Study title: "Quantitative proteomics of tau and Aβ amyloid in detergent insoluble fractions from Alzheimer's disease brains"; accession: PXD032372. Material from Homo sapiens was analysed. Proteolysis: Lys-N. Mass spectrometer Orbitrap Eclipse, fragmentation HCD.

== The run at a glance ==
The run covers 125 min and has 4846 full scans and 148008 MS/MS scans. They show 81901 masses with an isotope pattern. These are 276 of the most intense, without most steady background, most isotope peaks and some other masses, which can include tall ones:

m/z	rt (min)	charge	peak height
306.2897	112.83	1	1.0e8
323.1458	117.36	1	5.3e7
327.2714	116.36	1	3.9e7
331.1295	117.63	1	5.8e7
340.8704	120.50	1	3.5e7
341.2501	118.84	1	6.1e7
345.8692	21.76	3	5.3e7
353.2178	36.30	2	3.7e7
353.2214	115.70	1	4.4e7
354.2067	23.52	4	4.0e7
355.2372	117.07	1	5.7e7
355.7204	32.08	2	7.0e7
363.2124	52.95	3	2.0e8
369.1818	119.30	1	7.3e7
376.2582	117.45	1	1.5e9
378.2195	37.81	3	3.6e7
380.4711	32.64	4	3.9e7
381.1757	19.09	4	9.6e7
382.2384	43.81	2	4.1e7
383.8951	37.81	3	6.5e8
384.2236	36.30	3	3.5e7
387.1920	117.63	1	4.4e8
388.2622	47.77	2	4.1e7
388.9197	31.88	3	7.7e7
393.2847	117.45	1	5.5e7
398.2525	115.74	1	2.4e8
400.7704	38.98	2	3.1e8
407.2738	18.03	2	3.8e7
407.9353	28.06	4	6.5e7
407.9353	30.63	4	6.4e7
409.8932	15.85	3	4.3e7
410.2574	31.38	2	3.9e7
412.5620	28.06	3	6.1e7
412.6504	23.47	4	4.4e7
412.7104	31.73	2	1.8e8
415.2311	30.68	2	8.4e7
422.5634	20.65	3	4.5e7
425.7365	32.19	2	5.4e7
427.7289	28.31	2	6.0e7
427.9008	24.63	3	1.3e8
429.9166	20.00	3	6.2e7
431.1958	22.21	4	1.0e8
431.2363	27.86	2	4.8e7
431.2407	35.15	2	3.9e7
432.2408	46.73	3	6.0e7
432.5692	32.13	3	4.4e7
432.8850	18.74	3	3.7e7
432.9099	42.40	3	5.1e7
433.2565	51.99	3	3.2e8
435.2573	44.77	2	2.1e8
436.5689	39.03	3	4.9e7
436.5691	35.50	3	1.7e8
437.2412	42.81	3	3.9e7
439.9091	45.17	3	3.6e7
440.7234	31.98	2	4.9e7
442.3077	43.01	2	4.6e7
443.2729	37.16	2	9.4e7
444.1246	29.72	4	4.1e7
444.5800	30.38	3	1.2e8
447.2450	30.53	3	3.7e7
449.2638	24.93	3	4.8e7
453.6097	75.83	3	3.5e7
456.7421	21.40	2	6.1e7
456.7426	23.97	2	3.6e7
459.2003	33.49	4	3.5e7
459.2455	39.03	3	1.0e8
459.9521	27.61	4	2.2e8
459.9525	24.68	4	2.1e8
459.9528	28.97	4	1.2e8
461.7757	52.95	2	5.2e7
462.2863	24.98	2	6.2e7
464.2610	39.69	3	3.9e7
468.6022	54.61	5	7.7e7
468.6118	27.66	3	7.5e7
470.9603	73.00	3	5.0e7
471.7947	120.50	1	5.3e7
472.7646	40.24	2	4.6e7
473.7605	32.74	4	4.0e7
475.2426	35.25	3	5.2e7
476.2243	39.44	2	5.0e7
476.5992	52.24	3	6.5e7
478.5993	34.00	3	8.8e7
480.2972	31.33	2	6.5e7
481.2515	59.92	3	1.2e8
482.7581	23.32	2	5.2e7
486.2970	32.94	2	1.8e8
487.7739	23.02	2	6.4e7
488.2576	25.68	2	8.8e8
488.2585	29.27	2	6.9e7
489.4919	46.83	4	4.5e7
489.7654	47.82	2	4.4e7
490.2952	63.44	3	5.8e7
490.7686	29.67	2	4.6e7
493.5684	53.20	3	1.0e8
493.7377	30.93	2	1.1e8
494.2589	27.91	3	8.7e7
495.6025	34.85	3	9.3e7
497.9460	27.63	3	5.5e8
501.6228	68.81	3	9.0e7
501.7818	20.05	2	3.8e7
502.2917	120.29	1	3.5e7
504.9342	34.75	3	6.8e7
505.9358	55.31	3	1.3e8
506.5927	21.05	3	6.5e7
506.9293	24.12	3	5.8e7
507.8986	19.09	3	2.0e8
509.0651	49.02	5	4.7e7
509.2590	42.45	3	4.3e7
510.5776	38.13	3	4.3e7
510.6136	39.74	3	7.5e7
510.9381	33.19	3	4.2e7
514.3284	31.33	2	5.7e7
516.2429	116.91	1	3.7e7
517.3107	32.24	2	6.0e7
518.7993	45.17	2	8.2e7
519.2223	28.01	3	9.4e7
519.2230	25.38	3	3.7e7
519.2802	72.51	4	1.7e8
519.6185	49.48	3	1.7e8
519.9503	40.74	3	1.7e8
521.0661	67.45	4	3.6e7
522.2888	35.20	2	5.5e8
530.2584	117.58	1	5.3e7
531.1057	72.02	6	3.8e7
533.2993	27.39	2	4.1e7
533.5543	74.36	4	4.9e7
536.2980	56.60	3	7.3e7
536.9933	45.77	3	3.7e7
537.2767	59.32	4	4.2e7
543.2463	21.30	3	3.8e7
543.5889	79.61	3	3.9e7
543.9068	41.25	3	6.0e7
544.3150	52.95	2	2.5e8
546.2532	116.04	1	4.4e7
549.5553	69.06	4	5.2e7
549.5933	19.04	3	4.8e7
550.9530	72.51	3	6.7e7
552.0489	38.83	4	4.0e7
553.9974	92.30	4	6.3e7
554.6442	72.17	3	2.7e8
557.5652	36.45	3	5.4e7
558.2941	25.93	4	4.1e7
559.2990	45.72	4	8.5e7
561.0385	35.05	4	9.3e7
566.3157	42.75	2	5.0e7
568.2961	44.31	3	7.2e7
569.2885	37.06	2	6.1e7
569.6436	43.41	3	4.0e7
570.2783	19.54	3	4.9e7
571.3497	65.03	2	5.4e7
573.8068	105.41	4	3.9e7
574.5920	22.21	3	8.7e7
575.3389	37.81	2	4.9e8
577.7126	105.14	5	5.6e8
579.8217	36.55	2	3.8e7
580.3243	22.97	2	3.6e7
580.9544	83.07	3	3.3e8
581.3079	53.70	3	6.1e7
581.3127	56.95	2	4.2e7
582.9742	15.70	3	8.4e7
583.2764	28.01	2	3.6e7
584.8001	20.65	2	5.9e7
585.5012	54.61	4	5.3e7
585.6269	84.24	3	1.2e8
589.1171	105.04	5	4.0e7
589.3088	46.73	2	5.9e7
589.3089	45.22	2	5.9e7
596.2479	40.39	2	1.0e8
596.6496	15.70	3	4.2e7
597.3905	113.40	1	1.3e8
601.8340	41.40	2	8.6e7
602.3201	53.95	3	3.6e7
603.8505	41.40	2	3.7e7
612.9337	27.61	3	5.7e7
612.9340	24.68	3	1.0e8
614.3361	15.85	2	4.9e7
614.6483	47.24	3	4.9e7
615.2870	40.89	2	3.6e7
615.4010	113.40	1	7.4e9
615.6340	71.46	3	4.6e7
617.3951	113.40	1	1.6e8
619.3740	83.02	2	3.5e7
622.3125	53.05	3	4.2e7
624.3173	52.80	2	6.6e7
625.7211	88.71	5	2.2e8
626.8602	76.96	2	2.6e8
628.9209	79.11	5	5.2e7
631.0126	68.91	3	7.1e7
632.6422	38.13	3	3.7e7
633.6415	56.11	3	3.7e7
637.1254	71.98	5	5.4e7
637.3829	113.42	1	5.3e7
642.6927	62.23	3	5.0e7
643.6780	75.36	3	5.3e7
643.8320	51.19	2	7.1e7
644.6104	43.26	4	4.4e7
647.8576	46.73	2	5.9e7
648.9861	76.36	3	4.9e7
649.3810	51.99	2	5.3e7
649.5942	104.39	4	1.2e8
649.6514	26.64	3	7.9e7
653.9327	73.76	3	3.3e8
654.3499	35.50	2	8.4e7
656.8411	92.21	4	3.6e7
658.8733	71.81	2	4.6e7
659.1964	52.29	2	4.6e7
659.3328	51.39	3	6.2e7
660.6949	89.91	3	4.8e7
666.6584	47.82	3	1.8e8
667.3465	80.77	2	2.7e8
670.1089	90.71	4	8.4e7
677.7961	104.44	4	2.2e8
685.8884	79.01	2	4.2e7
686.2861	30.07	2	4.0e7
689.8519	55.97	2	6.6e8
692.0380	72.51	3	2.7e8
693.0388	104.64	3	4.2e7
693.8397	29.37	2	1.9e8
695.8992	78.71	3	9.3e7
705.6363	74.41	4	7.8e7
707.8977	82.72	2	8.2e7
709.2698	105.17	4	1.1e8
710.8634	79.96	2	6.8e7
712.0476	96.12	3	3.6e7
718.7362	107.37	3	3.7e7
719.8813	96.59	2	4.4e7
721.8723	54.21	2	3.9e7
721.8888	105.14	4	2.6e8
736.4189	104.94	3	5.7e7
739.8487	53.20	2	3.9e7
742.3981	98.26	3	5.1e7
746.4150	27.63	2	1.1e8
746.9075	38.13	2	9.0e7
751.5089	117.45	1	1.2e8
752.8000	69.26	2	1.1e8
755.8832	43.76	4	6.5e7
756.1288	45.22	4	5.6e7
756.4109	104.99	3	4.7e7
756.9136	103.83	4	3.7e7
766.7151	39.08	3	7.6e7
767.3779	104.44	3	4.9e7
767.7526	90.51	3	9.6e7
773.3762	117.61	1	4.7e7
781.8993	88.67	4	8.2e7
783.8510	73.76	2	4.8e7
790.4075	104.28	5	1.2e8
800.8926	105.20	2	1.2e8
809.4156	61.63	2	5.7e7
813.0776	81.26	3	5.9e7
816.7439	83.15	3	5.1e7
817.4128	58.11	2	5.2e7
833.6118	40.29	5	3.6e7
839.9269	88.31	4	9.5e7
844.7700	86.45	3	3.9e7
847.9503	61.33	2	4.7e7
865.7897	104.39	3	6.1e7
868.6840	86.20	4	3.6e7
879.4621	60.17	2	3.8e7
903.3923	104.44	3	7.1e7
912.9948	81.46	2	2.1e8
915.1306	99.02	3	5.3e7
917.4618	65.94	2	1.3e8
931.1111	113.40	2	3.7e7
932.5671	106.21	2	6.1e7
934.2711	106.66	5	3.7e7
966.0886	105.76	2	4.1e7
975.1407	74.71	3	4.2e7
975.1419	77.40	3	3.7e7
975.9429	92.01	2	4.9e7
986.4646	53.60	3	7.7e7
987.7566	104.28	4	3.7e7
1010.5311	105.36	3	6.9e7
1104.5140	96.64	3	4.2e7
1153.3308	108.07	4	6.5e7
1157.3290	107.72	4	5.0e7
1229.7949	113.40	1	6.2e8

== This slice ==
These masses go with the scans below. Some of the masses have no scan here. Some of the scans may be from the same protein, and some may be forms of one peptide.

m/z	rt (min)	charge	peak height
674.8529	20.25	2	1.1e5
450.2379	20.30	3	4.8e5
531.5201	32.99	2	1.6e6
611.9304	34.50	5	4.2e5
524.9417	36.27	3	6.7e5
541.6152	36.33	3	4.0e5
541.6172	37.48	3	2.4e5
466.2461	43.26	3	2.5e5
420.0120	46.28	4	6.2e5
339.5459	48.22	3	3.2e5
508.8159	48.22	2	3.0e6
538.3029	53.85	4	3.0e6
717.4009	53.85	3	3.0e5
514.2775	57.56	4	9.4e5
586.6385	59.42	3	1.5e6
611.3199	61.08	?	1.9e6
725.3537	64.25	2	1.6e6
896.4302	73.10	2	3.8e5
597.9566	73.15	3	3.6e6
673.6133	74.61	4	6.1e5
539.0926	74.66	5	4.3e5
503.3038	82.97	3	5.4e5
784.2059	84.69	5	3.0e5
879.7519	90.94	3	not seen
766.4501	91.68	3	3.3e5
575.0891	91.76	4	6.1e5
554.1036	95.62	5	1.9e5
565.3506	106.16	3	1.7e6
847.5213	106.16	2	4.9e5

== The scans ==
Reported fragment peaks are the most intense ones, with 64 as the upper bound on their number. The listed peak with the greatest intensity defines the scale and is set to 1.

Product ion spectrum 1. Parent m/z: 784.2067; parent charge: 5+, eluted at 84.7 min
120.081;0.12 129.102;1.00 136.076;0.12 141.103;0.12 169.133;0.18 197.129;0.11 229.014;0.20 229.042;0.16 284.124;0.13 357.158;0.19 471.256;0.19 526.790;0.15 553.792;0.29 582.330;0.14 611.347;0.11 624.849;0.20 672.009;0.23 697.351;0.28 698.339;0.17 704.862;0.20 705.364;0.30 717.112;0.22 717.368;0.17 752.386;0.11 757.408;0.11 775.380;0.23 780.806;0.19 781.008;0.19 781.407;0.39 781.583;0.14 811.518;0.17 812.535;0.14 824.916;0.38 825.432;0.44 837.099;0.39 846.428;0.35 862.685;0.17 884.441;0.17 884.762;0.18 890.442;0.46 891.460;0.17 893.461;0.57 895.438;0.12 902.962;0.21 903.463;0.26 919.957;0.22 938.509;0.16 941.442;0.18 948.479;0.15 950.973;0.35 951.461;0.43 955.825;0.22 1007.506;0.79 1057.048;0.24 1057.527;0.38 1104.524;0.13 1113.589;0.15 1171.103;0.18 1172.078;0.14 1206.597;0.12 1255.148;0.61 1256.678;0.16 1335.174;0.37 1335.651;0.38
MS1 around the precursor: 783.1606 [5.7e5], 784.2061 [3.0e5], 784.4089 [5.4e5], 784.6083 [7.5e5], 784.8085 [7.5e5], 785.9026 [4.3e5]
Hits:
1) KLGGDPEKINPVC[Carbamidomethyl]PADLVIDHSIQVDFNRRADSLQ (prob. 0.90)
Protein: Cytoplasmic aconitate hydratase (ACO1, P21399)
Peak labels:
553.792 → y9^2
781.407 → y13^2
824.916 → y14^2 +S
893.461 → y15^2 +H
950.973 → y16^2 +D
1007.506 → y17^2 +I
672.009 → y17^3
1057.048 → y18^2 +V
1113.589 → y19^2 +L
1171.103 → y20^2 +D
1206.597 → y21^2 +A
1255.148 → y22^2 +P
837.099 → y22^3
1335.174 → y23^2 +C[Carbamidomethyl]
890.442 → y23^3
955.825 → y25^3 +PV
471.256 → b5
697.351 → b7 +PE
825.432 → b8 +K
526.790 → b10^2 +IN
624.849 → b12^2 +PV
704.862 → b13^2 +C[Carbamidomethyl]
846.428 → b16^2 +PAD
902.962 → b17^2 +L
884.441 → y15-H2O^2
141.103 → b3-H2O^2
780.806 → precursor-NH3^5
169.133 → internal-PV-CO
197.129 → internal-PV
284.124 → internal-PAD
357.158 → internal-PVC[Carbamidomethyl]
120.081 → Imm-F
705.364 → b13^2+i
781.008 → precursor-NH3^5+i
903.463 → b17^2+i

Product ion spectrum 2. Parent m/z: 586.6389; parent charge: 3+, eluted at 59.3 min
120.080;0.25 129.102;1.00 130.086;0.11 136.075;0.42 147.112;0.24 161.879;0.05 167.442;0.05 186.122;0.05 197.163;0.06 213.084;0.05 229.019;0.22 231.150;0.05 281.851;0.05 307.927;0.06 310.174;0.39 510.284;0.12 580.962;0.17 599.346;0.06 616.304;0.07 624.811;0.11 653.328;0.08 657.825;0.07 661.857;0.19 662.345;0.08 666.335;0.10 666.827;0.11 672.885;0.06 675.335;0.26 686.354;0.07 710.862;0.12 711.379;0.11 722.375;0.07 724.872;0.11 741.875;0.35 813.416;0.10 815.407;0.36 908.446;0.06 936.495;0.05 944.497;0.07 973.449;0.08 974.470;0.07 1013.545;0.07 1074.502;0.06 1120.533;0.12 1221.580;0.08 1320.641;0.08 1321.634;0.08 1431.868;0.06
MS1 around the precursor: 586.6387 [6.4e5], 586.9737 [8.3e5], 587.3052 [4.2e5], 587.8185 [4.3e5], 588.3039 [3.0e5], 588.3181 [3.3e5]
Hits:
1) KFC[Carbamidomethyl]PLRSFPDTVYK (prob. 0.99)
Protein: Dihydropyrimidinase-related protein 5 (DPYSL5, Q9BPU6)
Peak labels:
147.112 → y1 +K
310.174 → y2 +Y
510.284 → y4 +TV
722.375 → y6 +PD
661.857 → y11^2
741.875 → y12^2 +C[Carbamidomethyl]
815.407 → y13^2 +F
624.811 → b10^2
675.335 → b11^2 +T
724.872 → b12^2 +V
129.102 → y1-H2O
130.086 → y1-NH3
616.304 → b10-NH3^2
666.335 → b11-H2O^2
666.827 → b11-NH3^2
580.962 → precursor-NH3^3
120.080 → Imm-F
136.075 → Imm-Y

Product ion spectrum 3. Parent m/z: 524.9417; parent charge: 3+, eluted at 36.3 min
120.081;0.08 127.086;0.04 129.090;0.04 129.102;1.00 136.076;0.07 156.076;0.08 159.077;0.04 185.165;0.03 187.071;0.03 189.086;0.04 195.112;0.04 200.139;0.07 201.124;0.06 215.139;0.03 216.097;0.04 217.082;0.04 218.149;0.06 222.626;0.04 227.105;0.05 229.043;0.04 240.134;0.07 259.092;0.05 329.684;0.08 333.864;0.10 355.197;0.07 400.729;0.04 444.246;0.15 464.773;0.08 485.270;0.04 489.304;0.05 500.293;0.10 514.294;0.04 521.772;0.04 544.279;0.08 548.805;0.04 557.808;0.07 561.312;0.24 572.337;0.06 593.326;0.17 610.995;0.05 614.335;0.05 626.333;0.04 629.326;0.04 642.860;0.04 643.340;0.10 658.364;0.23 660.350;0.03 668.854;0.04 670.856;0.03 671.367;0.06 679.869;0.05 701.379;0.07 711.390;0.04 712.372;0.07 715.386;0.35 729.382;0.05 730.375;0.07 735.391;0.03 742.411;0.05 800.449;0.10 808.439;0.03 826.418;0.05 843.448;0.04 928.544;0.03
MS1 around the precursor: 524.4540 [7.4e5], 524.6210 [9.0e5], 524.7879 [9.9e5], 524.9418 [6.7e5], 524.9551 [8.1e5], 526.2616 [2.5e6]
Hits:
1) KLGQSESQGPPRAFA (prob. 0.99)
Protein: 26S proteasome non-ATPase regulatory subunit 9 (PSMD9, O00233)
Peak labels:
561.312 → y5
658.364 → y6 +P
329.684 → y6^2
715.386 → y7 +G
843.448 → y8 +Q
514.294 → b5
643.340 → b6 +E
730.375 → b7 +S
668.854 → b13^2
544.279 → y5-NH3
826.418 → y8-NH3
712.372 → b7-H2O
660.350 → b13-NH3^2
120.081 → Imm-F

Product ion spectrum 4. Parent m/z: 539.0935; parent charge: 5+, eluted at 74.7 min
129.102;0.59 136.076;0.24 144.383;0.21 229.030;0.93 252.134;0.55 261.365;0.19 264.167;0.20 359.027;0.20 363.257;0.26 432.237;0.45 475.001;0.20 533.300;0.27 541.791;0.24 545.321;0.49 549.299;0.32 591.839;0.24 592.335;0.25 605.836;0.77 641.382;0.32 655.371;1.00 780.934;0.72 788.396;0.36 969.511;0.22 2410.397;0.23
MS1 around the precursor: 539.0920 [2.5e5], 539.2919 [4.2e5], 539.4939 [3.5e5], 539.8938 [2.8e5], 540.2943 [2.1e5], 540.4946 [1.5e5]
Hits:
1) KIVHDYRQGIVPPGLTENELWRA (prob. 0.90)
Protein: Sideroflexin-1 (SFXN1, Q9H9B4)
Peak labels:
432.237 → y3 +WRA
545.321 → y4 +L
788.396 → y6 +NE
549.299 → b9^2
605.836 → b10^2 +I
655.371 → b11^2 +V
780.934 → b14^2 +PPG
592.335 → b16^3 +LT
252.134 → internal-PPG
136.076 → Imm-Y

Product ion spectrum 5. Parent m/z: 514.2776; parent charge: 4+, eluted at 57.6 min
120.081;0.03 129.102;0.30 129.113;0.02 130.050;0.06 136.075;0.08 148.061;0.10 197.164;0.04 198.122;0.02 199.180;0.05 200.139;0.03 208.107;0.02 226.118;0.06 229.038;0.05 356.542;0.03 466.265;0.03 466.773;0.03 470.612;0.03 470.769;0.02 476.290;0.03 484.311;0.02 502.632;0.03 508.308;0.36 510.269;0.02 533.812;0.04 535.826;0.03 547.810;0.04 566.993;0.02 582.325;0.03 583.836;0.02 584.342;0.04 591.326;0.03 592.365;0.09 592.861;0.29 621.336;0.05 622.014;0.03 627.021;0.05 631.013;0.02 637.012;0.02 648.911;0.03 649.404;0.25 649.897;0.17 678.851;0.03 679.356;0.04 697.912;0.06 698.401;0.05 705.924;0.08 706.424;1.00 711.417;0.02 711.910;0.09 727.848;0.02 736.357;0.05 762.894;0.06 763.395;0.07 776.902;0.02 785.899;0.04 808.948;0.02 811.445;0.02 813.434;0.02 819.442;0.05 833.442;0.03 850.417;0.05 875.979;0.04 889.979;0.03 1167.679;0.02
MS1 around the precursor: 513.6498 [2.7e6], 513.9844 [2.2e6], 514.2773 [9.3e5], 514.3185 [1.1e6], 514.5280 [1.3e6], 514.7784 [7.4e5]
Hits:
1) KLIEVDDERKLRTFYE (prob. 0.90)
Protein: Small ribosomal subunit protein eS6 (RPS6, P62753)
Peak labels:
148.061 → y1 +E
621.336 → y9^2
678.851 → y10^2 +D
736.357 → y11^2 +D
785.899 → y12^2 +V
850.417 → y13^2 +E
484.311 → b4
698.401 → b6 +VD
813.434 → b7 +D
130.050 → y1-H2O
547.810 → y8-H2O^2
727.848 → y11-NH3^2
776.902 → y12-H2O^2
120.081 → Imm-F
129.113 → Imm-R
136.075 → Imm-Y
679.356 → y10^2+i

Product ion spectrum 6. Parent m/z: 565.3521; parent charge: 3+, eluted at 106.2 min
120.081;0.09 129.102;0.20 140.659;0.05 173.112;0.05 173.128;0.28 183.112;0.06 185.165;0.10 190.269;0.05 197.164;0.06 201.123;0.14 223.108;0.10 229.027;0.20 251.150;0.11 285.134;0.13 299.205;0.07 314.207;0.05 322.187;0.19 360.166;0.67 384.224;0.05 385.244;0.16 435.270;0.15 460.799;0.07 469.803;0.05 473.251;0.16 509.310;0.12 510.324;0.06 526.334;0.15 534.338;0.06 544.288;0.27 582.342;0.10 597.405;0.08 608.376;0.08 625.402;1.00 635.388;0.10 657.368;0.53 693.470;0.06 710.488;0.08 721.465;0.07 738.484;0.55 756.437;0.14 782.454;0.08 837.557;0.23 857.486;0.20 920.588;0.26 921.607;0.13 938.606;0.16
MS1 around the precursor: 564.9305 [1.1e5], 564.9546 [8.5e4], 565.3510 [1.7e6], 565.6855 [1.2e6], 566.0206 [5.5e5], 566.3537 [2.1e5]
Hits:
1) KLLGNVLVTVLAIHFG (prob. 0.99)
Protein: Hemoglobin subunit gamma-2 (HBG2, P69892) (or a close relative)
Peak labels:
223.108 → y2 +FG
360.166 → y3 +H
473.251 → y4 +I
544.288 → y5 +A
657.368 → y6 +L
756.437 → y7 +V
857.486 → y8 +T
526.334 → b5
625.402 → b6 +V
738.484 → b7 +L
837.557 → b8 +V
938.606 → b9 +T
469.803 → b9^2
509.310 → b5-NH3
608.376 → b6-NH3
721.465 → b7-NH3
920.588 → b9-H2O
460.799 → b9-H2O^2
510.324 → b10-H2O^2
597.405 → a6
710.488 → a7
173.128 → internal-VT-CO
183.112 → internal-VT-H2O
201.123 → internal-VT
251.150 → internal-IH
285.134 → internal-HF
314.207 → internal-LVT
322.187 → internal-AIH
384.224 → internal-LGNV
385.244 → internal-TVLA
435.270 → internal-LAIH
120.081 → Imm-F

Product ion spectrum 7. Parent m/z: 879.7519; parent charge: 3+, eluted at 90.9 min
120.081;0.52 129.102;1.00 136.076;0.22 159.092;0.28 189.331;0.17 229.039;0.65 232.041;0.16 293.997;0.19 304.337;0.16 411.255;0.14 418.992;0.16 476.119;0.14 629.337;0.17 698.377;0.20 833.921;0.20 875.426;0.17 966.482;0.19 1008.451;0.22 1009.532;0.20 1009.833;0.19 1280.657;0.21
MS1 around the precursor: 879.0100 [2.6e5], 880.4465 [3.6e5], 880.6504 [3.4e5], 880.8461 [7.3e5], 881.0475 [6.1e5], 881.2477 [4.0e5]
Hits: unknown

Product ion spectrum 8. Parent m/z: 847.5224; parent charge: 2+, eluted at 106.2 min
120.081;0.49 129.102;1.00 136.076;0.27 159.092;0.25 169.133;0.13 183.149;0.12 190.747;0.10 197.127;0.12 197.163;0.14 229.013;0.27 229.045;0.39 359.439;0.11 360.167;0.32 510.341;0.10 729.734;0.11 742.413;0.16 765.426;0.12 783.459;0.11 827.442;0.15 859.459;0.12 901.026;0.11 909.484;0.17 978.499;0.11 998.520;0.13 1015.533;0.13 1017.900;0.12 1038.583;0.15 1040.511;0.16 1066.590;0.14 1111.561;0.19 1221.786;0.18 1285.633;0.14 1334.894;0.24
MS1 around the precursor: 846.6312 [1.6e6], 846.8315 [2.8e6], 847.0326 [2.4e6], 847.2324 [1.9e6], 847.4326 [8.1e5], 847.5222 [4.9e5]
Hits:
1) KLLGNVLVTVLAIHFG (prob. 0.60)
Protein: Hemoglobin subunit gamma-2 (HBG2, P69892) (or a close relative), if the peptide is right
Peak labels:
360.167 → y3 +HFG
783.459 → y15^2
1221.786 → b12
1334.894 → b13 +I
510.341 → b10-H2O^2
120.081 → Imm-F

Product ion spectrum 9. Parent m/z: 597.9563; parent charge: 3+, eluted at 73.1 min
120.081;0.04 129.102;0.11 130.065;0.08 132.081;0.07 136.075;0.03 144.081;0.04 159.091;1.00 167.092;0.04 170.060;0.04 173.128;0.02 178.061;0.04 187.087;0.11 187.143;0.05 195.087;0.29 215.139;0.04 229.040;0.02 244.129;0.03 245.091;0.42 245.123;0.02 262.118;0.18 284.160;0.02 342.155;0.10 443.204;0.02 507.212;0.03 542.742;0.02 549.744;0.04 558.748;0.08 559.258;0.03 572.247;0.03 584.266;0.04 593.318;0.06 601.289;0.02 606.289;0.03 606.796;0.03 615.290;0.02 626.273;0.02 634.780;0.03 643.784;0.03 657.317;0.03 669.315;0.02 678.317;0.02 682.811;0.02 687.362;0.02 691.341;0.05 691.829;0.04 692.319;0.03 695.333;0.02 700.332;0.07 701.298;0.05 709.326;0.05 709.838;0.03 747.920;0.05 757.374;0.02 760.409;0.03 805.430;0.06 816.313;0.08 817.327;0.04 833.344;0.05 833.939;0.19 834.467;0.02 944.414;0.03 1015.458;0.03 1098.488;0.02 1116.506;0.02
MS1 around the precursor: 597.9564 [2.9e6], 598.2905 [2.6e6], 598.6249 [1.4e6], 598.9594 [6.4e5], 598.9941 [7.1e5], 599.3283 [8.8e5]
Hits:
1) GHFTEEDKATITSLWG (prob. 0.99)
Protein: Hemoglobin subunit gamma-2 (HBG2, P69892) (or a close relative)
Peak labels:
262.118 → y2 +WG
195.087 → b2 +GH
342.155 → b3 +F
443.204 → b4 +T
572.247 → b5 +E
701.298 → b6 +E
816.313 → b7 +D
944.414 → b8 +K
1015.458 → b9 +A
1116.506 → b10 +T
558.748 → b10^2
615.290 → b11^2 +I
709.326 → b13^2 +TS
1098.488 → b10-H2O
549.744 → b10-H2O^2
606.289 → b11-H2O^2
657.317 → b12-NH3^2
700.332 → b13-H2O^2
757.374 → b14-NH3^2
167.092 → a2
187.143 → internal-TI-CO
215.139 → internal-TI
244.129 → internal-DK
120.081 → Imm-F
159.091 → Imm-W
606.796 → b11-H2O^2+i

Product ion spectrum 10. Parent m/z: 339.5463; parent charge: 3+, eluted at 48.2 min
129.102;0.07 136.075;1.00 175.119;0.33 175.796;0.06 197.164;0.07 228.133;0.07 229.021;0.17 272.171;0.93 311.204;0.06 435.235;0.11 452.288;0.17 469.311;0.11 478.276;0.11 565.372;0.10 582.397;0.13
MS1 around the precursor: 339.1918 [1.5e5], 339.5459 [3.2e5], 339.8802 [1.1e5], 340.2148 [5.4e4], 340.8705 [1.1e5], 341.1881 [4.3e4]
Hits:
1) KLLNLYPR (prob. 0.99)
Protein: Dihydropyrimidinase-related protein 5 (DPYSL5, Q9BPU6)
Peak labels:
175.119 → y1 +R
272.171 → y2 +P
435.235 → y3 +Y
469.311 → b4
582.397 → b5 +L
452.288 → b4-NH3
565.372 → b5-NH3
228.133 → internal-LN
136.075 → Imm-Y

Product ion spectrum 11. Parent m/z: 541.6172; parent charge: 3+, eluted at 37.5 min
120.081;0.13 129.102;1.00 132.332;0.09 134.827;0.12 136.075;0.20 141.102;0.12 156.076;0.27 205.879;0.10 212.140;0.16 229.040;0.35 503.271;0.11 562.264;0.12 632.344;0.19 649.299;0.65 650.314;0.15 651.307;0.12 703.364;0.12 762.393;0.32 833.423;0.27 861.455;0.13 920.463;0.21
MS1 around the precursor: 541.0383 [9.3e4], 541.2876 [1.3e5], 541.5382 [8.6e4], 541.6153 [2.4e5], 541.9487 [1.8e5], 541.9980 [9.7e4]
Hits:
1) KM[Oxidation]VTGVASALSSRYH (prob. 0.99)
Protein: Hemoglobin subunit gamma-2 (HBG2, P69892) (or a close relative)
Peak labels:
156.076 → y1 +H
562.264 → y4 +SRY
649.299 → y5 +S
762.393 → y6 +L
833.423 → y7 +A
920.463 → y8 +S
632.344 → b6
861.455 → b9 +ASA
212.140 → b2-CH4SO
136.075 → Imm-Y

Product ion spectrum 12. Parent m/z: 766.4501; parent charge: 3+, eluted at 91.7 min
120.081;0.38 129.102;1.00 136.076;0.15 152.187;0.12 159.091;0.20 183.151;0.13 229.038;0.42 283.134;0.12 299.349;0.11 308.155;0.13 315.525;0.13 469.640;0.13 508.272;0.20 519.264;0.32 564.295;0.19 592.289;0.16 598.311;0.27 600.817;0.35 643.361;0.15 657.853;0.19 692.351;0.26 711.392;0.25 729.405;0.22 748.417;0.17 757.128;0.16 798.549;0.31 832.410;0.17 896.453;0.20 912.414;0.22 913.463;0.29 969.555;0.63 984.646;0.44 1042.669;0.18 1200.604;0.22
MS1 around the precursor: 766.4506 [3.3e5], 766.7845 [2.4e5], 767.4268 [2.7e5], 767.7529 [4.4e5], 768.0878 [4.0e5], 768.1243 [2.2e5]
Hits:
1) KSVRGC[Carbamidomethyl]IVDANLSVLNLVIVK (prob. 0.60)
Protein: Small ribosomal subunit protein eS6 (RPS6, P62753), if the peptide is right
Peak labels:
798.549 → y7
984.646 → y9 +SV
508.272 → b9^2
1200.604 → b11 +AN
600.817 → b11^2
129.102 → y1-H2O
592.289 → b11-NH3^2
692.351 → b13-NH3^2

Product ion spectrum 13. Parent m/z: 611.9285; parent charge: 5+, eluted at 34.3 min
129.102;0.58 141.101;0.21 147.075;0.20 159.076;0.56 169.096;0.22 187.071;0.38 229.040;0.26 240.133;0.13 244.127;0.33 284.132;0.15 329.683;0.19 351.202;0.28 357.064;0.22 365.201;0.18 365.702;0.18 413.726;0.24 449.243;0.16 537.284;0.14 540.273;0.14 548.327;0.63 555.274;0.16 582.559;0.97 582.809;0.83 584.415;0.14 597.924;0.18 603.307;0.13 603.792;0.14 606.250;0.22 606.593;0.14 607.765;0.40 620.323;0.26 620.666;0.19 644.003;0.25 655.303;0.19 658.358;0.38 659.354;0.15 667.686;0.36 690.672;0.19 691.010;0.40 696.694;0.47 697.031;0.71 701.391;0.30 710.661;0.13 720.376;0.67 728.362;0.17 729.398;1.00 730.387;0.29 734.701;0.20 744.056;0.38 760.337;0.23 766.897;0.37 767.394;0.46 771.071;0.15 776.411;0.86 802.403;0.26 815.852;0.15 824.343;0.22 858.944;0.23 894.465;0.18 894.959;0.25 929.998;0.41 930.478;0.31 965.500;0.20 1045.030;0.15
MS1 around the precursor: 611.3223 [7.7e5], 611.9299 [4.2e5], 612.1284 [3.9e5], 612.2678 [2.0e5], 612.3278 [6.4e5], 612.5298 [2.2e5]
Hits:
1) KRSGASAAPAASAAAALAPSATRTRRSASQAGS (prob. 0.90)
Protein: a variant or close relative of Centromere protein V (CENPV, Q7Z7K6)
Peak labels:
766.897 → y15^2
802.403 → y16^2 +A
858.944 → y17^2 +L
894.465 → y18^2 +A
929.998 → y19^2 +A
620.323 → y19^3
965.500 → y20^2 +A
644.003 → y20^3
667.686 → y21^3 +A
696.694 → y22^3 +S
720.376 → y23^3 +A
744.056 → y24^3 +A
776.411 → y25^3 +P
658.358 → b7
329.683 → b7^2
729.398 → b8 +A
365.201 → b8^2
413.726 → b9^2 +P
449.243 → b10^2 +A
555.274 → b13-NH3^2
240.133 → internal-AAP
697.031 → y22^3+i
767.394 → y15^2+i
894.959 → y18^2+i

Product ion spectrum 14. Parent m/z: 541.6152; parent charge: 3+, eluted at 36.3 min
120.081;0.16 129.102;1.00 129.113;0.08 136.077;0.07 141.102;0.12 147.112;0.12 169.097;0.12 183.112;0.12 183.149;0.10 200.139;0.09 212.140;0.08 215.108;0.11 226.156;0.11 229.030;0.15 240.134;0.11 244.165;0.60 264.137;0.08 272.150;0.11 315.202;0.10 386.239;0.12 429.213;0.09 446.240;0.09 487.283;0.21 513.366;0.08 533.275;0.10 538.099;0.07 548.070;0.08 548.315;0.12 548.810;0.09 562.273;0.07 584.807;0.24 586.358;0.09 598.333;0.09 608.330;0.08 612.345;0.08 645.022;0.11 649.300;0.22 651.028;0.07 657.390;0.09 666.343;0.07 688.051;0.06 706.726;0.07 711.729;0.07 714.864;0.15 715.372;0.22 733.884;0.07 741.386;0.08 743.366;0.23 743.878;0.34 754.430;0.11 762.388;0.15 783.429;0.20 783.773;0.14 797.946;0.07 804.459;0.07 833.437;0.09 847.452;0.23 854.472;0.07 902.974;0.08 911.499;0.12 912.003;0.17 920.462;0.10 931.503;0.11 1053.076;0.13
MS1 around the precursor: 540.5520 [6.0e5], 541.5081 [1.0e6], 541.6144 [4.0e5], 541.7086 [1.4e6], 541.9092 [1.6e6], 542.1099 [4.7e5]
Same precursor as scan 11. Shared peaks include scan 11's y4, y5, y6, y7 and y8.
Hits:
1) KM[Oxidation]VTGVASALSSRYH (prob. 0.90)
Protein: Hemoglobin subunit gamma-2 (HBG2, P69892) (or a close relative)
Peak labels:
562.273 → y4
649.300 → y5 +S
762.388 → y6 +L
833.437 → y7 +A
920.462 → y8 +S
533.275 → b5
212.140 → b2-CH4SO
129.113 → Imm-R
136.077 → Imm-Y
Apparently also in the isolation window: KQVSGPERTIPITREEKPAVTAAPK, 5+, precursor 541.51. Ions: y1 147.112, y2 244.165, y3 315.202, y4 386.239, y6 586.358, y7 657.390

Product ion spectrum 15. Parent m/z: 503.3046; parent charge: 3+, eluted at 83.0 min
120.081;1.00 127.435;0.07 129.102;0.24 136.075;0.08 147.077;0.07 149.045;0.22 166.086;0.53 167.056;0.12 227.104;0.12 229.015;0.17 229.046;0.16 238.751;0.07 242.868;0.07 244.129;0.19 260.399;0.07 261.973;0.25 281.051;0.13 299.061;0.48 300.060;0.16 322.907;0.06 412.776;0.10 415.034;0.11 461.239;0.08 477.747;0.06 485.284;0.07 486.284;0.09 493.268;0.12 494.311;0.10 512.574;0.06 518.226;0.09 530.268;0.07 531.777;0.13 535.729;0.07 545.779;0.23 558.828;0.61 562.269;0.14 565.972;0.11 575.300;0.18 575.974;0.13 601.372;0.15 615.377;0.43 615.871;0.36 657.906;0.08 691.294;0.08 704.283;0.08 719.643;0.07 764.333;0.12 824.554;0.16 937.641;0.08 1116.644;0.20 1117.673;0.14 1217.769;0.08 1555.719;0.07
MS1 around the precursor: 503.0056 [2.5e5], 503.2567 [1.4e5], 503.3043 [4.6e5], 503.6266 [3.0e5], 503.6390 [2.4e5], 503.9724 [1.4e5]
Hits:
1) KKNRIAIYELLF (prob. 0.99)
Protein: Small ribosomal subunit protein eS10 (RPS10, P46783)
Peak labels:
166.086 → y1 +F
129.102 → b2^2 +KK
824.554 → b7
412.776 → b7^2
494.311 → b8^2 +Y
1116.644 → b9 +E
558.828 → b9^2
615.377 → b10^2 +L
120.081 → Imm-F
136.075 → Imm-Y

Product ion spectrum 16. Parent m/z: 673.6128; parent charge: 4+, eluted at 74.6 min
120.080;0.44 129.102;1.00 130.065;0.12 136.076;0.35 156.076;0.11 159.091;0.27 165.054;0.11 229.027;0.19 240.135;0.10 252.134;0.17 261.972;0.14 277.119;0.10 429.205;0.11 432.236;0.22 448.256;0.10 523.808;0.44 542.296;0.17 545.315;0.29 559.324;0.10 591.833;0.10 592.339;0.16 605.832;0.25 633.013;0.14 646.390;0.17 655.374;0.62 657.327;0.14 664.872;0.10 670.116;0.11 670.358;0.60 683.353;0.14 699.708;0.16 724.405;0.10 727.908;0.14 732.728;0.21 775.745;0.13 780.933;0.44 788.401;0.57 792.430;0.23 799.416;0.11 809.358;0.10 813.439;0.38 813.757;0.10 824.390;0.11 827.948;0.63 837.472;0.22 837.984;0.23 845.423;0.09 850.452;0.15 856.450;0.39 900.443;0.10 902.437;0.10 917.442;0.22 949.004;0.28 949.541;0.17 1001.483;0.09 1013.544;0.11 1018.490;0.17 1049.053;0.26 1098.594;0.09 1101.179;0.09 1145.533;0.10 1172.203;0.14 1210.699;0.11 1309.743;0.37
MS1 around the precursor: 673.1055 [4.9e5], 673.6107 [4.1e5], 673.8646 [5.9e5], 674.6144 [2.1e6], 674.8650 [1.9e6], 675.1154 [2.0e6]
The same neutral mass as scan 4, in a different charge state and at about the same time. Shared peaks include that scan's b10^2, b11^2, b14^2, b16^3, y3, y4 and y6.
Hits:
1) KIVHDYRQGIVPPGLTENELWRA (prob. 0.90)
Protein: Sideroflexin-1 (SFXN1, Q9H9B4)
Peak labels:
432.236 → y3 +WRA
545.315 → y4 +L
788.401 → y6 +NE
917.442 → y7 +E
1018.490 → y8 +T
605.832 → b10^2
1309.743 → b11 +V
655.374 → b11^2
780.933 → b14^2 +PPG
837.472 → b15^2 +L
592.339 → b16^3 +T
657.327 → y5-NH3
1001.483 → y8-NH3
683.353 → y12-NH3^2
252.134 → internal-PPG
136.076 → Imm-Y
159.091 → Imm-W

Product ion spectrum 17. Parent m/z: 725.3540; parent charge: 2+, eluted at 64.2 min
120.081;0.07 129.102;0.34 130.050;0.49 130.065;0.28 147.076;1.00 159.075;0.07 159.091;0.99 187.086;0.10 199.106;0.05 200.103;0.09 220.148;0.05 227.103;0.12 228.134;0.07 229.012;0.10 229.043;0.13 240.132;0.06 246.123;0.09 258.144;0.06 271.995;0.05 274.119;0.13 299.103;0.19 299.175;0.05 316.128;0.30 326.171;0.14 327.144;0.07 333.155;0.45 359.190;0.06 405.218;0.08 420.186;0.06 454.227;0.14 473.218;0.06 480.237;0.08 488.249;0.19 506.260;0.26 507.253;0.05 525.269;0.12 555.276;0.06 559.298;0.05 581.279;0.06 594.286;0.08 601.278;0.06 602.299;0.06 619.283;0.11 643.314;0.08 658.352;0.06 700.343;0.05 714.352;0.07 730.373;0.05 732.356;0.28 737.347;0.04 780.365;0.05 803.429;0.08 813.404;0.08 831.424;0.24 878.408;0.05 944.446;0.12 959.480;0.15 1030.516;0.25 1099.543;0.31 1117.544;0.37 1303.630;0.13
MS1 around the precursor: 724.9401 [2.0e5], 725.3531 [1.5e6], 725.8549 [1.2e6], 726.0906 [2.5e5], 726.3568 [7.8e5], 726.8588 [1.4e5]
Hits:
1) KEFTPEVQASWQ (prob. 0.99)
Protein: Hemoglobin subunit gamma-2 (HBG2, P69892) (or a close relative)
Peak labels:
147.076 → y1 +Q
333.155 → y2 +W
420.186 → y3 +S
619.283 → y5 +QA
944.446 → y8 +PEV
258.144 → b2 +KE
506.260 → b4 +FT
732.356 → b6 +PE
831.424 → b7 +V
959.480 → b8 +Q
1030.516 → b9 +A
1117.544 → b10 +S
1303.630 → b11 +W
130.050 → y1-NH3
316.128 → y2-NH3
473.218 → y4-H2O
601.278 → y5-H2O
700.343 → y6-H2O
240.132 → b2-H2O
488.249 → b4-H2O
507.253 → b9-NH3^2
1099.543 → b10-H2O
643.314 → b11-H2O^2
803.429 → a7
159.075 → internal-AS
199.106 → internal-TP
200.103 → internal-QA
227.103 → internal-PE
228.134 → internal-VQ
246.123 → internal-SW-CO
274.119 → internal-SW
326.171 → internal-PEV
454.227 → internal-PEVQ
525.269 → internal-PEVQA
120.081 → Imm-F
159.091 → Imm-W

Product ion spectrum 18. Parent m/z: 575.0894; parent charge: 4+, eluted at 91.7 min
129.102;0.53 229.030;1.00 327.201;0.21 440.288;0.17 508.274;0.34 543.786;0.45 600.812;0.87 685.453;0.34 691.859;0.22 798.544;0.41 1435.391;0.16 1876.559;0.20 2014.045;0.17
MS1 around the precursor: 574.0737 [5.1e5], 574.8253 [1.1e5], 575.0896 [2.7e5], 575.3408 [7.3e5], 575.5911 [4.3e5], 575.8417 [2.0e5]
Hits:
1) KSVRGC[Carbamidomethyl]IVDANLSVLNLVIVK (prob. 0.90)
Protein: Small ribosomal subunit protein eS6 (RPS6, P62753)
Peak labels:
685.453 → y6
798.544 → y7 +L
508.274 → b9^2
543.786 → b10^2 +A
600.812 → b11^2 +N
129.102 → y1-H2O
691.859 → b13-H2O^2
327.201 → internal-VLN
440.288 → internal-VLNL

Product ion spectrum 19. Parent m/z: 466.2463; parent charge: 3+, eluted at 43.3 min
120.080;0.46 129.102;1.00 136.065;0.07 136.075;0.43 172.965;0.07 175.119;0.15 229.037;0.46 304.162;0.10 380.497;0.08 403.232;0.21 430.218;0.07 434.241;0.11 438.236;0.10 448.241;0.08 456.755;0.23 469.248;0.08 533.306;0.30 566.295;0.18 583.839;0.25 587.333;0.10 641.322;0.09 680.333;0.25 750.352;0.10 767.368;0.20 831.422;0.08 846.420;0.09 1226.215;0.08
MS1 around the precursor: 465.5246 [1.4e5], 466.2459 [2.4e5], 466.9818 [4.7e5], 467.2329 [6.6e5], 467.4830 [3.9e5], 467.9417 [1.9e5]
Hits:
1) KTGFVPSNYVER (prob. 0.99)
Protein: SH2/SH3 adapter protein NCK1 (NCK1, P16333)
Peak labels:
175.119 → y1 +R
304.162 → y2 +E
403.232 → y3 +V
566.295 → y4 +Y
680.333 → y5 +N
767.368 → y6 +S
434.241 → b4
533.306 → b5 +V
831.422 → b8 +PSN
750.352 → y6-NH3
846.420 → y7-H2O
120.080 → Imm-F
136.075 → Imm-Y

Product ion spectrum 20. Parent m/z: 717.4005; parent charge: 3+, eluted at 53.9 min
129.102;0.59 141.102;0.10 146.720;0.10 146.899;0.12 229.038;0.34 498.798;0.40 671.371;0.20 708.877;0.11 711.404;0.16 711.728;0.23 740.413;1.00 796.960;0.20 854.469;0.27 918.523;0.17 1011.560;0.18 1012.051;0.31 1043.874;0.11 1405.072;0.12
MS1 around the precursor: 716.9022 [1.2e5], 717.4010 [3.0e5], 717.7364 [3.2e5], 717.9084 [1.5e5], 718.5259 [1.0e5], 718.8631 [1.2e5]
Hits:
1) KGEKDIPGLTDTTVPRRLGP (prob. 0.90)
Protein: Small ribosomal subunit protein eS6 (RPS6, P62753)
Peak labels:
498.798 → y9^2
740.413 → y14^2
796.960 → y15^2 +I
854.469 → y16^2 +D
918.523 → y17^2 +K
1011.560 → y19^2 +GE
671.371 → b6
711.404 → precursor-H2O^3
711.728 → precursor-NH3^3

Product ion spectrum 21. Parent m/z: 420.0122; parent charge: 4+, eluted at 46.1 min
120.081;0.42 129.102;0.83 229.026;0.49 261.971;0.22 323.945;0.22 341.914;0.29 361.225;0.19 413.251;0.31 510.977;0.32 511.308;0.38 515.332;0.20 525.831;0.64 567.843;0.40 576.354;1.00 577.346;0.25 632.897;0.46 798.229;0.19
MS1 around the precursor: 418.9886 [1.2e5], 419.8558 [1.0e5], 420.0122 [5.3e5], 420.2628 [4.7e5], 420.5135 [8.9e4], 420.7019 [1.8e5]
Hits:
1) KQGVLTHGRVRLLLS (prob. 0.60)
Protein: Small ribosomal subunit protein eS6 (RPS6, P62753), if the peptide is right
Peak labels:
525.831 → y9^2
576.354 → y10^2 +T
632.897 → y11^2 +L
413.251 → b4
567.843 → y10-NH3^2
120.081 → b2-H2O^2

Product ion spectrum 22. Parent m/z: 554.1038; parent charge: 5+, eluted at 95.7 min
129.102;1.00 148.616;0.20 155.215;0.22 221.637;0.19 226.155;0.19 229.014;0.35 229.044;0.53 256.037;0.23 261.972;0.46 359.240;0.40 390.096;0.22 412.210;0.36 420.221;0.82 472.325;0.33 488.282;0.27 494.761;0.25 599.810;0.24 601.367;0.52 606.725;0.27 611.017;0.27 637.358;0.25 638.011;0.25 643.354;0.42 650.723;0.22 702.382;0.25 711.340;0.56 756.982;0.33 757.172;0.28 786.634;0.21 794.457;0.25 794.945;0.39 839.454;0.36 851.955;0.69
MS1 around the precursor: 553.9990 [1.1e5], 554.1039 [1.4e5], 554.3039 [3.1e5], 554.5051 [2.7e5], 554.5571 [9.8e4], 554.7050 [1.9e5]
Hits:
1) KPRVNEDPKDALLREFQEEIARL (prob. 0.90)
Protein: Kinesin-like protein KIF3B (KIF3B, O15066)
Peak labels:
359.240 → y3 +ARL
472.325 → y4 +I
601.367 → y5 +E
702.382 → y11^2
794.457 → y13^2 +AL
851.955 → y14^2 +D
611.017 → y15^3 +K
643.354 → y16^3 +P
226.155 → b2 +KP
420.221 → b7^2
494.761 → y8-NH3^2
711.340 → internal-PRVNED

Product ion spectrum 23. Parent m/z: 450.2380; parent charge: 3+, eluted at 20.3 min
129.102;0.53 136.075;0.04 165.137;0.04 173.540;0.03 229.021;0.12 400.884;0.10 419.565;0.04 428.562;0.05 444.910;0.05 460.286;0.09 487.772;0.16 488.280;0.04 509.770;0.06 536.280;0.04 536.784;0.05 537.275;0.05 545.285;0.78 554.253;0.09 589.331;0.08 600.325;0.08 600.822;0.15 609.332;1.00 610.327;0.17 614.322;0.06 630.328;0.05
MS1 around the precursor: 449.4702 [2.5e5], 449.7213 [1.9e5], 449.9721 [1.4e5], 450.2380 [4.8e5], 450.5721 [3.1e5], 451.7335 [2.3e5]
Hits:
1) MKDRTQELRTA (prob. 0.99)
Protein: Syntaxin-1A (STX1A, Q16623)
Peak labels:
460.286 → y4
589.331 → y5 +E
487.772 → y8^2 +RTQ
545.285 → y9^2 +D
609.332 → y10^2 +K
630.328 → b10^2
536.280 → y9-H2O^2
600.325 → y10-H2O^2
600.822 → y10-NH3^2
536.784 → y9-H2O^2+i

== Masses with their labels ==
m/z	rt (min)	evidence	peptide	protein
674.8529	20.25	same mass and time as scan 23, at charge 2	MKDRTQELRTA	STX1A
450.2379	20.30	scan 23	MKDRTQELRTA	STX1A
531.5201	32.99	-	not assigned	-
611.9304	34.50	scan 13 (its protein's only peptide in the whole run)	KRSGASAAPAASAAAALAPSATRTRRSASQAGS	a variant or close relative of CENPV (rests on one peptide)
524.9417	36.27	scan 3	KLGQSESQGPPRAFA	PSMD9
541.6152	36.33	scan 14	KM[Oxidation]VTGVASALSSRYH	HBG2 (or a close relative)
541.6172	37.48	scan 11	KM[Oxidation]VTGVASALSSRYH	HBG2 (or a close relative)
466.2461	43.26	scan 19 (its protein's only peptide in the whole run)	KTGFVPSNYVER	NCK1 (rests on one peptide)
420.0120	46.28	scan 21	KQGVLTHGRVRLLLS (uncertain)	RPS6, if the peptide is right
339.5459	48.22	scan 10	KLLNLYPR	DPYSL5
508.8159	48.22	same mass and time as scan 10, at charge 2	KLLNLYPR	DPYSL5
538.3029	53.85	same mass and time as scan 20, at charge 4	KGEKDIPGLTDTTVPRRLGP	RPS6
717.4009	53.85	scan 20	KGEKDIPGLTDTTVPRRLGP	RPS6
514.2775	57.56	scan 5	KLIEVDDERKLRTFYE	RPS6
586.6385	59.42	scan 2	KFC[Carbamidomethyl]PLRSFPDTVYK	DPYSL5
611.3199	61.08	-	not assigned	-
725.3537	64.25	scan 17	KEFTPEVQASWQ	HBG2 (or a close relative)
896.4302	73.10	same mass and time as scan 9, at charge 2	GHFTEEDKATITSLWG	HBG2 (or a close relative)
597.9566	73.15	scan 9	GHFTEEDKATITSLWG	HBG2 (or a close relative)
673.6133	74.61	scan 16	KIVHDYRQGIVPPGLTENELWRA	SFXN1
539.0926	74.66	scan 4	KIVHDYRQGIVPPGLTENELWRA	SFXN1
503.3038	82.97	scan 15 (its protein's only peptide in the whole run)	KKNRIAIYELLF	RPS10 (rests on one peptide)
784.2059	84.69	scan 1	KLGGDPEKINPVC[Carbamidomethyl]PADLVIDHSIQVDFNRRADSLQ	ACO1
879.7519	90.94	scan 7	not assigned	-
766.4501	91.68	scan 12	KSVRGC[Carbamidomethyl]IVDANLSVLNLVIVK (uncertain)	RPS6, if the peptide is right
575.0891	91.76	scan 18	KSVRGC[Carbamidomethyl]IVDANLSVLNLVIVK	RPS6
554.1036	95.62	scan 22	KPRVNEDPKDALLREFQEEIARL	KIF3B
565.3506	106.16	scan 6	KLLGNVLVTVLAIHFG	HBG2 (or a close relative)
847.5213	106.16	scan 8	KLLGNVLVTVLAIHFG (uncertain)	HBG2 (or a close relative), if the peptide is right

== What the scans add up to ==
- Scans 2 and 10: 2 peptides of Dihydropyrimidinase-related protein 5 (DPYSL5, Q9BPU6). These scans cover residues 383-390 and 460-473 of its 564 residues.
- Scans 5, 18 and 20: 3 peptides of Small ribosomal subunit protein eS6 (RPS6, P62753). These scans cover residues 14-29 and 95-135 of its 249 residues. Scans 12 and 21 may belong here too.
- Scans 6, 9, 11, 14 and 17: 4 peptides of Hemoglobin subunit gamma-2 (HBG2, P69892). These scans cover residues 2-17 and 105-147 of its 147 residues. 3 of the peptides could also come from a close relative. Scan 8 may belong here too.